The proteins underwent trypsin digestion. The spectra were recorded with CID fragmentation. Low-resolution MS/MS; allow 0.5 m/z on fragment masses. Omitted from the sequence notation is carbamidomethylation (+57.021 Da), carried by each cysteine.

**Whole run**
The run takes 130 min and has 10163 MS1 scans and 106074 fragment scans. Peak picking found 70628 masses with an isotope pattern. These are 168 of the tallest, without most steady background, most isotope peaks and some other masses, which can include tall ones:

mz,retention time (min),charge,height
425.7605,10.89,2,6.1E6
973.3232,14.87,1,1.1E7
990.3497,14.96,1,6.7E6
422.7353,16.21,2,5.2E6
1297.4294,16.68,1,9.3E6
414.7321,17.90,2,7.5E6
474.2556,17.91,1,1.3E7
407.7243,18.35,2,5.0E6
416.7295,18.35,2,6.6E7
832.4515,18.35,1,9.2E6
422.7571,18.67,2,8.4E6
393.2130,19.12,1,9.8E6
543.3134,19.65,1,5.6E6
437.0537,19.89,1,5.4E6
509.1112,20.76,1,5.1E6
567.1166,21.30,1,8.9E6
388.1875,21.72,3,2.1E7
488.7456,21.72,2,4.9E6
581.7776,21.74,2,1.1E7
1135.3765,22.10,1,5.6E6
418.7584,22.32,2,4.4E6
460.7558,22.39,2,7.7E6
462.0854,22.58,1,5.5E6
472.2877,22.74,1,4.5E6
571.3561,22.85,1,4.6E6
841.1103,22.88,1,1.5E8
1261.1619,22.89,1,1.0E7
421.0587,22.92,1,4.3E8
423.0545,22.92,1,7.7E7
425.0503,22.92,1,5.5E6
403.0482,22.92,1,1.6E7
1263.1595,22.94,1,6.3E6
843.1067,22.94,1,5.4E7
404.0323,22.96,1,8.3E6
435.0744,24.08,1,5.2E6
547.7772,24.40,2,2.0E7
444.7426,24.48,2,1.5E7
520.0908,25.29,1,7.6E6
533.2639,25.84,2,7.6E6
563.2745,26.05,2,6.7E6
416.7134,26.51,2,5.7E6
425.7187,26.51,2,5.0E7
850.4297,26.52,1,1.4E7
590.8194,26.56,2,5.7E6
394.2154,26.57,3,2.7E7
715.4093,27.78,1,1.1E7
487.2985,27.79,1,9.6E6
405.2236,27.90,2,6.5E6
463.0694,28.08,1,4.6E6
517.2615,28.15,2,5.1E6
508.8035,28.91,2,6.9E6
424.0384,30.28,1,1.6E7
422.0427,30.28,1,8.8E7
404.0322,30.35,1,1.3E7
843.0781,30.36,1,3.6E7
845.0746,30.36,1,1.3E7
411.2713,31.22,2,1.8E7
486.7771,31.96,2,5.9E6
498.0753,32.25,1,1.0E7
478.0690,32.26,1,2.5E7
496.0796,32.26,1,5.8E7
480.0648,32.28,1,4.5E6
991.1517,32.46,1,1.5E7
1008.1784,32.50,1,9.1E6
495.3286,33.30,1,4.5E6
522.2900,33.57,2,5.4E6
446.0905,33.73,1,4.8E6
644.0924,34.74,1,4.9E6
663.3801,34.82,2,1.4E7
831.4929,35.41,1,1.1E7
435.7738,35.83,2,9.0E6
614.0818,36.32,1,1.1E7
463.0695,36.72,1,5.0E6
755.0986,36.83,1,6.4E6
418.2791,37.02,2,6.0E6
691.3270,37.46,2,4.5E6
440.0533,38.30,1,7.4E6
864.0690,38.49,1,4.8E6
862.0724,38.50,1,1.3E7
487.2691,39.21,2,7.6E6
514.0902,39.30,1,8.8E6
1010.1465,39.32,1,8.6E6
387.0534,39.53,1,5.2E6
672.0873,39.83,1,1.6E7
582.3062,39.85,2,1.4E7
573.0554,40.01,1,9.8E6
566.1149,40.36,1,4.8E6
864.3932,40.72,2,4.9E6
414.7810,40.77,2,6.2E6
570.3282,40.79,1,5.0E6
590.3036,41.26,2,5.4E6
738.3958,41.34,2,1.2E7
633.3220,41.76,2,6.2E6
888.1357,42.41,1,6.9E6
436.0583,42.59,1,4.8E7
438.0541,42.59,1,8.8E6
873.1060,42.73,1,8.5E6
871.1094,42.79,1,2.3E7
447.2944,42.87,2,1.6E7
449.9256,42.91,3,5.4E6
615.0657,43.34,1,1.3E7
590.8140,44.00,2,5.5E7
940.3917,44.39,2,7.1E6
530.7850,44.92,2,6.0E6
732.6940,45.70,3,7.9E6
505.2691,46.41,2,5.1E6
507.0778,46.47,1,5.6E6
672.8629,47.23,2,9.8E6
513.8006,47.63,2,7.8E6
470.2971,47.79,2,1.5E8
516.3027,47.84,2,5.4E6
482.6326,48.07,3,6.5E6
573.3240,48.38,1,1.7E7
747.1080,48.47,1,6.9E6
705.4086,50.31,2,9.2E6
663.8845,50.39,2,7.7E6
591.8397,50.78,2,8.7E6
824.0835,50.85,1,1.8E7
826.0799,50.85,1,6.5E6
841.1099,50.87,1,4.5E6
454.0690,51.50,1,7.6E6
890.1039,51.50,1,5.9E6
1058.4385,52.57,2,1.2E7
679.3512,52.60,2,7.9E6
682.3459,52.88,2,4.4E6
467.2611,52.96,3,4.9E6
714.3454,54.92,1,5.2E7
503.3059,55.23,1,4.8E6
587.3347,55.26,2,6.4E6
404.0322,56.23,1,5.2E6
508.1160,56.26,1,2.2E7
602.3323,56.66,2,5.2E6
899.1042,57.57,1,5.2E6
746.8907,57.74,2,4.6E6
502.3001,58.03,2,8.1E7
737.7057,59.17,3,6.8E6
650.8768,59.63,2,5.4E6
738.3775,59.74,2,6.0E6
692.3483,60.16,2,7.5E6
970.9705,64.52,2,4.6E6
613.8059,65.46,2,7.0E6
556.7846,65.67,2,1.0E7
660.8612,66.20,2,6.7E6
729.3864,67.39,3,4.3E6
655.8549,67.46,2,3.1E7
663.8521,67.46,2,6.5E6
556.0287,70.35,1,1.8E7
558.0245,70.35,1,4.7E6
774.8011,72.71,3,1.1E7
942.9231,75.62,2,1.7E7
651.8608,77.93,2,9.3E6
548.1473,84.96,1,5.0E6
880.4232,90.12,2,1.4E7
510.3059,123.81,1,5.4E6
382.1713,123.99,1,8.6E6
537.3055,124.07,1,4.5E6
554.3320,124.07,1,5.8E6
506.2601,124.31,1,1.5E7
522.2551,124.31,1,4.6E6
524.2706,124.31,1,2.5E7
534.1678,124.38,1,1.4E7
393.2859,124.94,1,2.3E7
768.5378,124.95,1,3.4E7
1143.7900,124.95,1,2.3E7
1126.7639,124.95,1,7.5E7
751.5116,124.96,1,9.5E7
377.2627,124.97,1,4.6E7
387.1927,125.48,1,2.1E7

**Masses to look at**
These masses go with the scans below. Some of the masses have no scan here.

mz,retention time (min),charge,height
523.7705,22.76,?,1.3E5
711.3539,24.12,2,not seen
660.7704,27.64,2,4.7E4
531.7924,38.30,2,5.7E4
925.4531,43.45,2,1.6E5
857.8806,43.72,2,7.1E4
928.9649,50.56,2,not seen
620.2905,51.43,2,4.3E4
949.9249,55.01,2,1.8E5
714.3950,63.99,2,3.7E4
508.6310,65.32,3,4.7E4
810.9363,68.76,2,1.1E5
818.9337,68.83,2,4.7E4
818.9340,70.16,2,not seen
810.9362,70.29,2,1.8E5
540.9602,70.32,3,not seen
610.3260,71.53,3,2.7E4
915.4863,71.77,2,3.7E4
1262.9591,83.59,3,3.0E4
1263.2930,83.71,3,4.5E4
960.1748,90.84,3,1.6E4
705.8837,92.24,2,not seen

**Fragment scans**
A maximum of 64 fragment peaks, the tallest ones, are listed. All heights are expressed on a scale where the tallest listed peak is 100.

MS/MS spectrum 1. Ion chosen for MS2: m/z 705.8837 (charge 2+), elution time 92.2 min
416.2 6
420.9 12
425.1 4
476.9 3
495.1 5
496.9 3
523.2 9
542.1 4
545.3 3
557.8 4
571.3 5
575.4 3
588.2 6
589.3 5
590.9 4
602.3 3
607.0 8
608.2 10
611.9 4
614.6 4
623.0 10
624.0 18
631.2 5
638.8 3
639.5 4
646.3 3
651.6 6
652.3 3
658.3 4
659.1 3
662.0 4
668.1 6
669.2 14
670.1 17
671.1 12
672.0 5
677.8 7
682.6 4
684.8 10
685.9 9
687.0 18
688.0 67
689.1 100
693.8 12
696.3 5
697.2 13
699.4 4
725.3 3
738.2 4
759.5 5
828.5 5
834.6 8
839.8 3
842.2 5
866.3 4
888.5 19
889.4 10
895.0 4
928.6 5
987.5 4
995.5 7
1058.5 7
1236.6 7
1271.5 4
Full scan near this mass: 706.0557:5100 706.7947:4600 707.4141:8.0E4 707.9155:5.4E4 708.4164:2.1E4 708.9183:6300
Peptide: [Gln->pyro-Glu]-QVAAAVETLEGALR
Est. probability: 0.90
Peaks accounted for: 416.2: y4 | 523.2: b6 | 545.3: y5 | 652.3: b7 | 658.3: y6 | 725.3: a8 | 759.5: y7 | 888.5: y8 | 889.4: y8 isotope | 987.5: y9 | 995.5: b10 | 1058.5: y10 | 1236.6: b13

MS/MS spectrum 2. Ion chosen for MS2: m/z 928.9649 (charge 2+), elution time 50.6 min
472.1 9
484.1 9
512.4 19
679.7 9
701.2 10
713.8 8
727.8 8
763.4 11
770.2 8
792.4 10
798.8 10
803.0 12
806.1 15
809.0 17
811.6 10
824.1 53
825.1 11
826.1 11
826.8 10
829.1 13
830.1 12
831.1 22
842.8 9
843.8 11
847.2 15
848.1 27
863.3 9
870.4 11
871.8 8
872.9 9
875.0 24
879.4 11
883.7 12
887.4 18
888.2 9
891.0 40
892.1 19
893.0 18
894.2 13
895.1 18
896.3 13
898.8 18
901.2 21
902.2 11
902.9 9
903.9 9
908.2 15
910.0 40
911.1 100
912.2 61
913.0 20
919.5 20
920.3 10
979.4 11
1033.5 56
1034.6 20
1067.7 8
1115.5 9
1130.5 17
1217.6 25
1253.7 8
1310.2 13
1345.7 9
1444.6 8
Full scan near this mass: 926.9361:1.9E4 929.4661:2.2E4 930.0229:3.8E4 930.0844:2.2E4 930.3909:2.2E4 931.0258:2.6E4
Peptide: SPVEVQSPLDSNDAGTLK
Est. probability: 0.90
Peaks accounted for: 512.4: b5 | 713.8: y14-H2O^2+ | 919.5: b9-H2O | 1033.5: y10 | 1034.6: y10 isotope | 1130.5: y11 | 1217.6: y12 | 1253.7: b12 | 1345.7: y13 | 1444.6: y14

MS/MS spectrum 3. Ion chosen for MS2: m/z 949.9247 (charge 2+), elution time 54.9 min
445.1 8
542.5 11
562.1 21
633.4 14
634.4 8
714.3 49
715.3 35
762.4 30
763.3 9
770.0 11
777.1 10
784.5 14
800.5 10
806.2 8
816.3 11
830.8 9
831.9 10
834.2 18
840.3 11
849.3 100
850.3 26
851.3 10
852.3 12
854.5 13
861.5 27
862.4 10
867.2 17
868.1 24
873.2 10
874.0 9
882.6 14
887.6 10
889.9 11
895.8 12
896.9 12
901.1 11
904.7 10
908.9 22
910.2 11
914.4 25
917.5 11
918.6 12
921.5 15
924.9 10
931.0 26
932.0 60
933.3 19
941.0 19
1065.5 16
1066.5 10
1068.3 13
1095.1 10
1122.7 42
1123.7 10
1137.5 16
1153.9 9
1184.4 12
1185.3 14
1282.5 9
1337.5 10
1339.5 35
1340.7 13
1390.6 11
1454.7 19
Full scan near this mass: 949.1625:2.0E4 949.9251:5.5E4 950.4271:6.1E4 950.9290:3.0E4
Peptide: unassigned

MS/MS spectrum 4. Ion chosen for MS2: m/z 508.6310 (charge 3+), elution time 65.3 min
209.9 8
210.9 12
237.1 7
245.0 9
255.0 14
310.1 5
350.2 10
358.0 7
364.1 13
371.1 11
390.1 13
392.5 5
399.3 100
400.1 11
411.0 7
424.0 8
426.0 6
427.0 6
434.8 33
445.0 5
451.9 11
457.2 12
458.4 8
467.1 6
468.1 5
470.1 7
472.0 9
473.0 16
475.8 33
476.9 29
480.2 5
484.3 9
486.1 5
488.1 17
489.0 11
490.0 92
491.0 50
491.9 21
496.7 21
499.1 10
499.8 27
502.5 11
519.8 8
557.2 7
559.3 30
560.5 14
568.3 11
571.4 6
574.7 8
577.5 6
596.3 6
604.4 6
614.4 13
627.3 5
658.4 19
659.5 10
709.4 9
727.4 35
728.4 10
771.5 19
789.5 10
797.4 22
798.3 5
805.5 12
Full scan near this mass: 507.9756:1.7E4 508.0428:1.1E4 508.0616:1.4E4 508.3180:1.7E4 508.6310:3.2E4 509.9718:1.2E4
Peptide: TASLLAGIPETVPVR
Est. probability: 0.99
Peaks accounted for: 364.1: b8^2+ | 371.1: y3 | 399.3: y7^2+ | 470.1: y4 | 484.3: y9^2+ | 486.1: b5 | 519.8: y10^2+ | 557.2: b6 | 571.4: y5 | 577.5: b12^2+ | 596.3: b7-H2O | 614.4: b7 | 727.4: b8 | 728.4: b8 isotope | 797.4: y7 | 798.3: y7 isotope

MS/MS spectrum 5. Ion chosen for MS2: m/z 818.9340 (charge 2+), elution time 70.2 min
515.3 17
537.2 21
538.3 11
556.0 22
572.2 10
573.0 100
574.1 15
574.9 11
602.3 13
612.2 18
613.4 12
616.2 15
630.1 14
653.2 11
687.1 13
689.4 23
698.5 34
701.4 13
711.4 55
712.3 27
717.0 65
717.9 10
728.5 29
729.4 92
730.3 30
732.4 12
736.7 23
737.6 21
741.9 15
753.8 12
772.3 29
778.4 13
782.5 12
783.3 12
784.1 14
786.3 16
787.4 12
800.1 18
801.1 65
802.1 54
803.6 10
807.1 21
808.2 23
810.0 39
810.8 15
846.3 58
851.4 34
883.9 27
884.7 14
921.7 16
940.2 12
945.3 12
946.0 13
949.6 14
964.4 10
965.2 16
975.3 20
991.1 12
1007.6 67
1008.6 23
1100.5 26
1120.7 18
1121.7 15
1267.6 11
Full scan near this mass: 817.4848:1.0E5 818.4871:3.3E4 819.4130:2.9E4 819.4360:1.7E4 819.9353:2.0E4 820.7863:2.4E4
Peptide: LQQM[Oxidation]LGVYDEILAK
Est. probability: 0.50
Close rivals: LQQM[Oxidation]IGVYDEILAK, 0.50
The I/L forms fit the peaks equally well.
Peaks accounted for (best match): 602.3: a5 | 612.2: b5-H2O | 630.1: b5 | 687.1: b6 | 698.5: y12^2+ | 786.3: b7 | 810.0: p-H2O^2+ | 851.4: y7 | 949.6: b8 | 1007.6: y9 | 1008.6: y9 isotope | 1120.7: y10 | 1121.7: y10 isotope | 1267.6: y11

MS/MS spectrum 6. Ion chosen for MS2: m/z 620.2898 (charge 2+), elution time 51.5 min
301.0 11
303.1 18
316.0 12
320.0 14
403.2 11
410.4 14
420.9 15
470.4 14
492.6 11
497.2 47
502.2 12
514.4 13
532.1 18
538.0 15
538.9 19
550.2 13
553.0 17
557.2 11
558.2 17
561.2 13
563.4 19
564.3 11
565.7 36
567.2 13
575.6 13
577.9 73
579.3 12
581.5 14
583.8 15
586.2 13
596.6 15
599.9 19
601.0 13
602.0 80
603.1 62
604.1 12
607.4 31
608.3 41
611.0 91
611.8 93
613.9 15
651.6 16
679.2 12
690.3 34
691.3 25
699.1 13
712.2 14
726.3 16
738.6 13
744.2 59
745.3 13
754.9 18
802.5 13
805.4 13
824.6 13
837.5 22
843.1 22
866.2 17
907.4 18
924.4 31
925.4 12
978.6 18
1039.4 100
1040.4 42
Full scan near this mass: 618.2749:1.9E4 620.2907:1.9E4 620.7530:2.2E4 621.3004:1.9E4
Peptide: SLDSFEDLDAK
Est. probability: 0.99
Peaks accounted for: 403.2: b4 | 550.2: b5 | 561.2: y5 | 611.0: p-H2O^2+ | 690.3: y6 | 837.5: y7 | 907.4: b8 | 924.4: y8 | 925.4: y8 isotope | 1039.4: y9 | 1040.4: y9 isotope

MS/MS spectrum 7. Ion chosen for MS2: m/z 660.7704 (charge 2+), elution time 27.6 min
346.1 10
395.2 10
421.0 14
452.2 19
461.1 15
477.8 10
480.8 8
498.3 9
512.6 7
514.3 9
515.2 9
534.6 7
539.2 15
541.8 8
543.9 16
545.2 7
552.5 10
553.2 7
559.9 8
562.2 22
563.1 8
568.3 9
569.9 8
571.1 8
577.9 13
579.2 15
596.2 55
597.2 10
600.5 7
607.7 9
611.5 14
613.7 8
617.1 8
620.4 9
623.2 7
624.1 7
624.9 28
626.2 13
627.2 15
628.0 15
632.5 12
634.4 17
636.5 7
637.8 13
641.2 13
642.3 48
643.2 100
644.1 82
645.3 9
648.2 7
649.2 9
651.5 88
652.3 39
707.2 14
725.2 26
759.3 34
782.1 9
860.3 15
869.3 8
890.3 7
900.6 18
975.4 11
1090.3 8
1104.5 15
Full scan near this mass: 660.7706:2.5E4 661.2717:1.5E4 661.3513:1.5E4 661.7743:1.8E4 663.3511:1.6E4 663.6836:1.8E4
Peptide: SEEDTYGSGYGR
Est. probability: 0.99
Peaks accounted for: 346.1: b3 | 395.2: y3 | 452.2: y4 | 461.1: b4 | 539.2: y5 | 562.2: b5 | 563.1: b5 isotope | 579.2: y6-NH3 | 596.2: y6 | 597.2: y6 isotope | 651.5: p-H2O^2+ | 707.2: b6-H2O | 725.2: b6 | 759.3: y7 | 782.1: b7 | 860.3: y8 | 869.3: b8 | 975.4: y9 | 1104.5: y10

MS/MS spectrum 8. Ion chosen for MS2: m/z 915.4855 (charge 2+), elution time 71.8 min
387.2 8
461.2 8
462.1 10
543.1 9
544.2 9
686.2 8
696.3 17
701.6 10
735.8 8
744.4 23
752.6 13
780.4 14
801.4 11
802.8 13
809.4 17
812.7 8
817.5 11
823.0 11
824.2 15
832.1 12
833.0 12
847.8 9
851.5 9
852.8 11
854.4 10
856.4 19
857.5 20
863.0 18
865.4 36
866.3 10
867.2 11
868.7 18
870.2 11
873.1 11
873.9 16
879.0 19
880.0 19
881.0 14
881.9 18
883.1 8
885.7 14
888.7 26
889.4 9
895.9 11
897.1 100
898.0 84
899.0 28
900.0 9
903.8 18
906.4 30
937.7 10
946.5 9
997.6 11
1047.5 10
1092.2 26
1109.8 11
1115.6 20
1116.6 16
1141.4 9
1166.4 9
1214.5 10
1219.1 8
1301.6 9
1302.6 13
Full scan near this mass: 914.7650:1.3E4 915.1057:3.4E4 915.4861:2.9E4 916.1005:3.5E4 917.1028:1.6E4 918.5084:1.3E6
Peptide: LNQATSVEEIDELIVR isolated at M+1
Est. probability: 0.90
Peaks accounted for: 387.2: y3 | 696.3: b7-H2O | 744.4: y6 | 801.4: y14^2+ | 857.5: y7 | 1115.6: y9 | 1116.6: y9 isotope | 1214.5: y10 | 1301.6: y11

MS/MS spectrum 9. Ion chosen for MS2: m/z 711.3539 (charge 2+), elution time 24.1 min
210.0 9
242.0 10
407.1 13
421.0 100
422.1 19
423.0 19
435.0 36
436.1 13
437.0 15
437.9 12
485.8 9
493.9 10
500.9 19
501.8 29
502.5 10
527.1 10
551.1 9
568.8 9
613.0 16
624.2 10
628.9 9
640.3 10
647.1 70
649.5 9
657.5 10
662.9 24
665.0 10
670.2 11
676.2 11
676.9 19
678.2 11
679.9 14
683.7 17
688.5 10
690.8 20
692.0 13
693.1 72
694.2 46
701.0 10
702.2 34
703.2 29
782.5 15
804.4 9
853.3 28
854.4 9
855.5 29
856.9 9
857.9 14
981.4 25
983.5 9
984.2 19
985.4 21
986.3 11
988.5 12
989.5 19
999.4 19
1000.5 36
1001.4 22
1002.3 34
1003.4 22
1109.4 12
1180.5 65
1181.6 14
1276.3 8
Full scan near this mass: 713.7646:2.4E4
Peptide: LQAQQANSEAAYK
Est. probability: 0.90
Peaks accounted for: 242.0: b2 | 551.1: b5-H2O | 640.3: b6 | 702.2: p-H2O^2+ | 782.5: y7 | 853.3: y8 | 854.4: y8 isotope | 981.4: y9 | 1109.4: y10 | 1180.5: y11 | 1181.6: y11 isotope

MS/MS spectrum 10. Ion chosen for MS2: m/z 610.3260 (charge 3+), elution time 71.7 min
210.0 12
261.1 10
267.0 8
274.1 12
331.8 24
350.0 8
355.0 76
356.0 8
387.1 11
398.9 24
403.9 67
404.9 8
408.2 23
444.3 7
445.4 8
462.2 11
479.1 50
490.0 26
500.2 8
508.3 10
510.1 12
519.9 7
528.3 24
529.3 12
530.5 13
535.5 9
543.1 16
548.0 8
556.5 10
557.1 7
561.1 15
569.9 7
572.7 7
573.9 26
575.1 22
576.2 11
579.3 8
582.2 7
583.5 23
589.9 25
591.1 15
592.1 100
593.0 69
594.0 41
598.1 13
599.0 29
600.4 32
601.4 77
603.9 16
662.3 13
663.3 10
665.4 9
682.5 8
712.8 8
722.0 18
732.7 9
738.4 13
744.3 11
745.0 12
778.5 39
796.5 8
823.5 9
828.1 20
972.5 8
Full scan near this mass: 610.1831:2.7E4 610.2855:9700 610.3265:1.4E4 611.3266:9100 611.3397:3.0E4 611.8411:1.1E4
Peptide: LNQATSVEEIDELIVR
Est. probability: 0.90
Peaks accounted for: 274.1: y2 | 387.1: y3 | 500.2: y4 | 528.3: b5 | 592.1: b11-H2O^2+ | 665.4: b12^2+ | 712.8: b13-H2O^2+ | 722.0: b13^2+ | 744.3: y6 | 778.5: b14^2+ | 828.1: b15^2+ | 972.5: b9

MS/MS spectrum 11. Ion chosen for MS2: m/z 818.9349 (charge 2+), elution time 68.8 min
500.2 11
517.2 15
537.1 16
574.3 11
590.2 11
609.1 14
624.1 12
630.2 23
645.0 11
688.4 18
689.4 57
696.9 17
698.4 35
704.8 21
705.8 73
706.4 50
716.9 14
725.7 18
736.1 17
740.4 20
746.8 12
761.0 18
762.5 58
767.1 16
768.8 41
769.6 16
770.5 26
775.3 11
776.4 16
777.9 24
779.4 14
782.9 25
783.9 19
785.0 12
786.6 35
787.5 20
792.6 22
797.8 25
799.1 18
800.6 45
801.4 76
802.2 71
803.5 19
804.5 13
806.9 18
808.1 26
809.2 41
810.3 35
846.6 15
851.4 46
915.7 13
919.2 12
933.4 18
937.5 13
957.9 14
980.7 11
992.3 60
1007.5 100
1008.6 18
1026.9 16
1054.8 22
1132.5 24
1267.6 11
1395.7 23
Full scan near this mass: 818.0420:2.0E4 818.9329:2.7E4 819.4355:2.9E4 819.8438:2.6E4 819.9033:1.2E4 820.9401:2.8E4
Peptide: LQQM[Oxidation]LGVYDEILAK
Est. probability: 0.50
Close rivals: LQQM[Oxidation]IGVYDEILAK, 0.50
The I/L forms fit the peaks equally well.
Peaks accounted for (best match): 500.2: b4-NH3 | 517.2: b4 | 630.2: b5 | 688.4: y6 | 698.4: y12^2+ | 762.5: y13^2+ | 786.6: b7 | 787.5: b7 isotope | 851.4: y7 | 1007.5: y9 | 1008.6: y9 isotope | 1267.6: y11 | 1395.7: y12

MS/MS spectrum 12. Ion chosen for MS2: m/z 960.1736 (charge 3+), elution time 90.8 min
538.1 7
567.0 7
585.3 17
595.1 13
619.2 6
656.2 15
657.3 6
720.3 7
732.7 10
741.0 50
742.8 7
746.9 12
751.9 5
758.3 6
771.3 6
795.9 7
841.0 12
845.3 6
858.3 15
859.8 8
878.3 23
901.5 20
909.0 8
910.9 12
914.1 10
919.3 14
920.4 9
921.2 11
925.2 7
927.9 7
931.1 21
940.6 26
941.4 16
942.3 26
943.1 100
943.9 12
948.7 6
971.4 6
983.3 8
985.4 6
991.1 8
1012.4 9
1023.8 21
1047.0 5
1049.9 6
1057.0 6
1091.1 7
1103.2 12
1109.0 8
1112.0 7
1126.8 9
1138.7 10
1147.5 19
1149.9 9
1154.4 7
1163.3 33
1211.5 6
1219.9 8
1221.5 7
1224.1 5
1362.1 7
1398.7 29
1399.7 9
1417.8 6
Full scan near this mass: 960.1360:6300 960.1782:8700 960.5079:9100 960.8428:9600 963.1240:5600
Peptide: DIIVISGGPWFNVPQGNLDSLAPAAQAK
Est. probability: 0.90
Peaks accounted for: 585.3: y6 | 656.2: y7 | 657.3: y7 isotope | 741.0: y15^2+ | 841.0: b16^2+ | 921.2: y18^2+ | 971.4: y10 | 1012.4: b19^2+ | 1091.1: y21^2+ | 1103.2: b21-H2O^2+ | 1112.0: b21^2+ | 1138.7: b22-H2O^2+ | 1147.5: b22^2+ | 1163.3: y23^2+ | 1398.7: b13 | 1399.7: b13 isotope

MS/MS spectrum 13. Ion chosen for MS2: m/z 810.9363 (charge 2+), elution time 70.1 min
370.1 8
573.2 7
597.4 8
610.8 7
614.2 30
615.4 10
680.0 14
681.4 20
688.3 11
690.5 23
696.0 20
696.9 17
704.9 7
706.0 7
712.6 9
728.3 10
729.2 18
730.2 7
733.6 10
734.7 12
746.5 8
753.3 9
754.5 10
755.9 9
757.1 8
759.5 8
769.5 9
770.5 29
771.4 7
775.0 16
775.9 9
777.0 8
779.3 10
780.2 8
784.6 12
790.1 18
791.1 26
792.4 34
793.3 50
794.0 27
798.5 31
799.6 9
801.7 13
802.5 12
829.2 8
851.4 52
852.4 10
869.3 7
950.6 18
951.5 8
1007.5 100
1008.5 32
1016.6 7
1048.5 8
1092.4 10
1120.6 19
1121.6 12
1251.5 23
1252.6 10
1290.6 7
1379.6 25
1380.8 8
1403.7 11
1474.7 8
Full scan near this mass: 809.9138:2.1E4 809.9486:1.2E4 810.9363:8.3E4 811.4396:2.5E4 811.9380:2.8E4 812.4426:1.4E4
Peptide: LQQMLGVYDEILAK
Est. probability: 0.50
Close rivals: LQQMIGVYDEILAK, 0.50
The I/L forms fit the peaks equally well.
Peaks accounted for (best match): 370.1: b3 | 573.2: y5 | 597.4: b5-NH3 | 614.2: b5 | 615.4: b5 isotope | 688.3: y6 | 690.5: y12^2+ | 753.3: b7-NH3 | 754.5: y13^2+ | 770.5: b7 | 771.4: b7 isotope | 801.7: p-H2O^2+ | 851.4: y7 | 852.4: y7 isotope | 950.6: y8 | 951.5: y8 isotope | 1007.5: y9 | 1008.5: y9 isotope | 1048.5: b9 | 1120.6: y10 | 1121.6: y10 isotope | 1251.5: y11 | 1252.6: y11 isotope | 1290.6: b11 | 1379.6: y12 | 1380.8: y12 isotope | 1403.7: b12 | 1474.7: b13

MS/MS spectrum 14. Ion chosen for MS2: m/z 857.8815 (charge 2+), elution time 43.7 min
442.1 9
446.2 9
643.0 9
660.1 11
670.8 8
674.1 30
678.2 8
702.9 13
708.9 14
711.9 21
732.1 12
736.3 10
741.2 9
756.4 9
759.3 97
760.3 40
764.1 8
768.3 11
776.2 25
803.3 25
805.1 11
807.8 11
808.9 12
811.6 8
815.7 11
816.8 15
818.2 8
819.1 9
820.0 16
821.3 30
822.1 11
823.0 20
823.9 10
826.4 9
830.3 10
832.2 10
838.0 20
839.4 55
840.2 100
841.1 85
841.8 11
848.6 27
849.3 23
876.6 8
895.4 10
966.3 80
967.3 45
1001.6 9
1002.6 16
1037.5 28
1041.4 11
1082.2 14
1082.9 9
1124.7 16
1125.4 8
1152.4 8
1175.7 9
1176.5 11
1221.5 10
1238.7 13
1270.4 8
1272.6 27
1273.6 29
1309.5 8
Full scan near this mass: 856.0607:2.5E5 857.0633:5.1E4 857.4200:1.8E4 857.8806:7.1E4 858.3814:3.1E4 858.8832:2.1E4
Peptide: FEEANSAYEDLNQGK
Est. probability: 0.99
Peaks accounted for: 446.2: y4 | 660.1: b6-H2O | 674.1: y6 | 678.2: b6 | 732.1: b7-NH3 | 803.3: y7 | 966.3: y8 | 967.3: y8 isotope | 1037.5: y9 | 1041.4: b9 | 1221.5: y11-NH3 | 1238.7: y11 | 1309.5: y12

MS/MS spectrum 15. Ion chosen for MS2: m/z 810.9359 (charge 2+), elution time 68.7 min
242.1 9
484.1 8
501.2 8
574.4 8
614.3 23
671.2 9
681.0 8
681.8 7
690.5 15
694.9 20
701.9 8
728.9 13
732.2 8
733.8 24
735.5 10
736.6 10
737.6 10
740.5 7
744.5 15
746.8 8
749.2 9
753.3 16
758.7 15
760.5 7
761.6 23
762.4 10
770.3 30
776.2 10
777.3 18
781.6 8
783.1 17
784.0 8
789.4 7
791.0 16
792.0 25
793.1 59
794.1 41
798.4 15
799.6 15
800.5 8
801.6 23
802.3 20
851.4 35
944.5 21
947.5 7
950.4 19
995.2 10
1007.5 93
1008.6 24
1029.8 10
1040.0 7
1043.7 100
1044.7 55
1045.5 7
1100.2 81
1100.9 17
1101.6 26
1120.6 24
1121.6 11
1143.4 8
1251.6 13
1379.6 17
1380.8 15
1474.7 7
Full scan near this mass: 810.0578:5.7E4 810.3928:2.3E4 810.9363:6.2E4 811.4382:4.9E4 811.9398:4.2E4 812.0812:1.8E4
Peptide: LQQMLGVYDEILAK
Est. probability: 0.50
Close rivals: LQQMIGVYDEILAK, 0.50
The I/L forms fit the peaks equally well.
Peaks accounted for (best match): 242.1: b2 | 484.1: b4-NH3 | 501.2: b4 | 614.3: b5 | 671.2: b6 | 690.5: y12^2+ | 753.3: b7-NH3 | 770.3: b7 | 851.4: y7 | 950.4: y8 | 1007.5: y9 | 1008.6: y9 isotope | 1120.6: y10 | 1121.6: y10 isotope | 1251.6: y11 | 1379.6: y12 | 1380.8: y12 isotope | 1474.7: b13

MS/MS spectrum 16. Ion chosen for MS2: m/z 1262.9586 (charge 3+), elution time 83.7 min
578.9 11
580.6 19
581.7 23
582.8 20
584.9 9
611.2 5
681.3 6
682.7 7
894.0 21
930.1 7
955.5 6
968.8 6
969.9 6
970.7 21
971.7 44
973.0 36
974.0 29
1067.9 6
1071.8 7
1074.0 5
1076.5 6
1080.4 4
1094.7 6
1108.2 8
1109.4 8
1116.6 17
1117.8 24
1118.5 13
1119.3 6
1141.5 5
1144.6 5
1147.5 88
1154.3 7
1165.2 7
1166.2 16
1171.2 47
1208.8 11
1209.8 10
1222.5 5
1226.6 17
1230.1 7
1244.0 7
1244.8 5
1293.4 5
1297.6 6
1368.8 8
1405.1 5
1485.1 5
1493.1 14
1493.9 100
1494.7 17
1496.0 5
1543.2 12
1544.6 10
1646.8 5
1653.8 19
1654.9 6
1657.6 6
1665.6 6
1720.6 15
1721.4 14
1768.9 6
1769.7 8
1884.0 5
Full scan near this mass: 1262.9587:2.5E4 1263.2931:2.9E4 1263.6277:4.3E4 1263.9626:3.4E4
Peptide: YIAPEQVPVQFGGLFKEDDPDFTTSDSVTELTIK
Est. probability: 0.90
Peaks accounted for: 1144.6: y20^2+ | 1147.5: y31^3+ | 1171.2: y32^3+ | 1208.8: y33^3+ | 1297.6: b23^2+ | 1368.8: b13-H2O | 1493.1: b27^2+ | 1493.9: y27^2+ | 1543.2: y28^2+ | 1646.8: b15 | 1653.8: y15 | 1654.9: y15 isotope | 1720.6: y31^2+ | 1768.9: y16 | 1884.0: y17

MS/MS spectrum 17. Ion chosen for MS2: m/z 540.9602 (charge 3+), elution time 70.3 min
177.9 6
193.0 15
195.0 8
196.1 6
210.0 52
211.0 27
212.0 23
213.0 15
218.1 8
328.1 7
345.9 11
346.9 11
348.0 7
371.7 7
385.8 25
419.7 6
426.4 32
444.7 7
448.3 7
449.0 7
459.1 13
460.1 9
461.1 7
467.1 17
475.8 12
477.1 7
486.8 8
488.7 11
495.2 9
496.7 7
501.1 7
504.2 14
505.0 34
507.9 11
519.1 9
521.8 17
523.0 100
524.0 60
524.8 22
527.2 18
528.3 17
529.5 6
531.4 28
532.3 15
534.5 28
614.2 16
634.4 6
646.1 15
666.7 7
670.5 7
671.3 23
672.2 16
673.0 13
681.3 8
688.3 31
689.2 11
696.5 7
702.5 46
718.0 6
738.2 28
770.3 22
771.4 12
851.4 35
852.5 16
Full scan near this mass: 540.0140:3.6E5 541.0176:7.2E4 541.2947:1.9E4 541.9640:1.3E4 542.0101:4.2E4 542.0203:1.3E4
Peptide: LQQMLGVYDEILAK
Est. probability: 0.50
Close rivals: LQQMIGVYDEILAK, 0.50
The I/L forms fit the peaks equally well.
Peaks accounted for (best match): 218.1: y2 | 385.8: b7^2+ | 426.4: y7^2+ | 475.8: y8^2+ | 501.1: b4 | 504.2: y9^2+ | 614.2: b5 | 646.1: b11^2+ | 671.3: b6 | 681.3: y12-H2O^2+ | 688.3: y6 | 689.2: y6 isotope | 702.5: b12^2+ | 738.2: b13^2+ | 770.3: b7 | 771.4: b7 isotope | 851.4: y7 | 852.5: y7 isotope

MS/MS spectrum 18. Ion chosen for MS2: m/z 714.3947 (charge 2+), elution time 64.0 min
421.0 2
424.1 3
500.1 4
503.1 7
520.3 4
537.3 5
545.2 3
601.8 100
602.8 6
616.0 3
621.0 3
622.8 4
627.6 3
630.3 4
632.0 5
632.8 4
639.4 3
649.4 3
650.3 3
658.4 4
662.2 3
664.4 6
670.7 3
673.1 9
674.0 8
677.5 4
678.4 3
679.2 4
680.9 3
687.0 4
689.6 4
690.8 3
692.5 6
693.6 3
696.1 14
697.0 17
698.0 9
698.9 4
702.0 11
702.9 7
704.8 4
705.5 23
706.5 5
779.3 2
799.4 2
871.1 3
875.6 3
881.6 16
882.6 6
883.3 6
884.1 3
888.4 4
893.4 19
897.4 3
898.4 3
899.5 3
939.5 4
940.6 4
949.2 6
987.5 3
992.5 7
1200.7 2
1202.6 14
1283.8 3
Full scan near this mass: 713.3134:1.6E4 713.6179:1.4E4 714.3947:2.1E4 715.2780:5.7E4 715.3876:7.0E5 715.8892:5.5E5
Compared with scan 1, this peptide measures about 17.02 Da heavier. Shared peaks include that scan's y5, y6, y8 and y9.
Peptide: QVAAAVETLEGALR
Est. probability: 0.90
Peaks accounted for: 424.1: b5-NH3 | 545.2: y5 | 658.4: y6 | 705.5: p-H2O^2+ | 888.4: y8 | 987.5: y9 | 1200.7: y12

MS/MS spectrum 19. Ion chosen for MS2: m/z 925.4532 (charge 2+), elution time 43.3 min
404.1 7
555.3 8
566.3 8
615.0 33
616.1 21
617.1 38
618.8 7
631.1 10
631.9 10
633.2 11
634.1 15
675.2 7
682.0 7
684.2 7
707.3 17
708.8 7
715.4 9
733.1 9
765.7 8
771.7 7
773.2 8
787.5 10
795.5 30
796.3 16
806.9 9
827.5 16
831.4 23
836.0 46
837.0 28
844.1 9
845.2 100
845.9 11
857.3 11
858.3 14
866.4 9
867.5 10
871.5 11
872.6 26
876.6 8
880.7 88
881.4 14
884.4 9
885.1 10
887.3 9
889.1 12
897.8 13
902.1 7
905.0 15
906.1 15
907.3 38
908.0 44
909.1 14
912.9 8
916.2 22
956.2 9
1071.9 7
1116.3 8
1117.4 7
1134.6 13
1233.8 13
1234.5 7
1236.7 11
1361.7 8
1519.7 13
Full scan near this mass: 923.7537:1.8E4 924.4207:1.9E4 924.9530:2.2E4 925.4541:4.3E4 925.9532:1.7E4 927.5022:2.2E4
Peptide: no peptide assigned

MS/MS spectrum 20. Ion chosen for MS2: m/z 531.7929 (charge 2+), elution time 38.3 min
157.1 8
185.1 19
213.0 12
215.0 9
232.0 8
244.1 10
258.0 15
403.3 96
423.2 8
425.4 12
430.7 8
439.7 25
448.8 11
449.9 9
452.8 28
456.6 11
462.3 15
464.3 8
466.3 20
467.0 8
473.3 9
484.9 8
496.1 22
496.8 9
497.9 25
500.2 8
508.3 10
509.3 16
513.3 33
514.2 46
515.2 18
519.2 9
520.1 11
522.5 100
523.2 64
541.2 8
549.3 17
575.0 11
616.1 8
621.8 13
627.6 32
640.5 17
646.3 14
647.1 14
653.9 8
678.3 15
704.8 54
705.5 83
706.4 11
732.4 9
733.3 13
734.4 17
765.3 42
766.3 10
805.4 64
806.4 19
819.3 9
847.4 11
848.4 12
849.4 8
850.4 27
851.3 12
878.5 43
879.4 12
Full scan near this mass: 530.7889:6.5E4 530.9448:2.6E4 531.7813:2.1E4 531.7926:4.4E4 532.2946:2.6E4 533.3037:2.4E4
Peptide: IALSESSLSR
Est. probability: 0.99
Peaks accounted for: 157.1: a2 or y1-H2O | 185.1: b2 | 244.1: y2-H2O | 430.7: y8-H2O^2+ | 439.7: y8^2+ | 462.3: y4 | 514.2: b5 | 515.2: b5 isotope | 522.5: p-H2O^2+ | 549.3: y5 | 678.3: y6 | 765.3: y7 | 766.3: y7 isotope | 878.5: y8 | 879.4: y8 isotope

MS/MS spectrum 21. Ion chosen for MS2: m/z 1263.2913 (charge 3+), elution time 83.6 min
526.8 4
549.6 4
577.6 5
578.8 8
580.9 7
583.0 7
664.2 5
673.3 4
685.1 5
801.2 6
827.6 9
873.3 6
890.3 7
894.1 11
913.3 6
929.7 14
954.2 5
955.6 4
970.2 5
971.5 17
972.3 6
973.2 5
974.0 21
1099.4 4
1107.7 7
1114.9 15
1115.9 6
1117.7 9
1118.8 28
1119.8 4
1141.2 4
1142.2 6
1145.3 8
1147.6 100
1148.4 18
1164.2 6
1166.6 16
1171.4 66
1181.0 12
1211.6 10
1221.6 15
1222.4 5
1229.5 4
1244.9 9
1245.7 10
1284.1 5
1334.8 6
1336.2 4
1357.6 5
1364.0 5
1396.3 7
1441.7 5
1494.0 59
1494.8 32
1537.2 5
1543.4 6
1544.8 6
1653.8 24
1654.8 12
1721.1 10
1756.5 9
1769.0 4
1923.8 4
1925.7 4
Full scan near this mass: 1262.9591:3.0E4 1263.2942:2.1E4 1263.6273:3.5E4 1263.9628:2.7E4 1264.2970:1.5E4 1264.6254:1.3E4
Peptide: YIAPEQVPVQFGGLFKEDDPDFTTSDSVTELTIK isolated at M+1
Est. probability: 0.55
Peaks accounted for: 827.6: y15^2+ | 1114.9: y30^3+ | 1147.6: y31^3+ | 1171.4: y32^3+ | 1229.5: y22^2+ | 1441.7: y13 | 1494.0: y27^2+ | 1543.4: y28^2+ | 1653.8: y15 | 1654.8: y15 isotope | 1769.0: y16

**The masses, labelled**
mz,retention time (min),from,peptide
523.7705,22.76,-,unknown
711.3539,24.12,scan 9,LQAQQANSEAAYK
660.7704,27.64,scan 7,SEEDTYGSGYGR
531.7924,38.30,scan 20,IALSESSLSR
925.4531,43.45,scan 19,unknown
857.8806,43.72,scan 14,FEEANSAYEDLNQGK
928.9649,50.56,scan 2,SPVEVQSPLDSNDAGTLK
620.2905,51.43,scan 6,SLDSFEDLDAK
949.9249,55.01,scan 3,unknown
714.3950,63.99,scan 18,QVAAAVETLEGALR
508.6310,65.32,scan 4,TASLLAGIPETVPVR
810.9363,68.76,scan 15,LQQMLGVYDEILAK (I or L uncertain)
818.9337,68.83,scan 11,LQQM[Oxidation]LGVYDEILAK (I or L uncertain)
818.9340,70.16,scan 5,LQQM[Oxidation]LGVYDEILAK (I or L uncertain)
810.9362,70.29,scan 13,LQQMLGVYDEILAK (I or L uncertain)
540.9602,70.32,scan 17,LQQMLGVYDEILAK (I or L uncertain)
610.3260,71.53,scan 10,LNQATSVEEIDELIVR
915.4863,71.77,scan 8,LNQATSVEEIDELIVR isolated at M+1
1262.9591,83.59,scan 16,YIAPEQVPVQFGGLFKEDDPDFTTSDSVTELTIK
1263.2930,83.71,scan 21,YIAPEQVPVQFGGLFKEDDPDFTTSDSVTELTIK isolated at M+1 (uncertain)
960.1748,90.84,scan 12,DIIVISGGPWFNVPQGNLDSLAPAAQAK
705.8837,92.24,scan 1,[Gln->pyro-Glu]-QVAAAVETLEGALR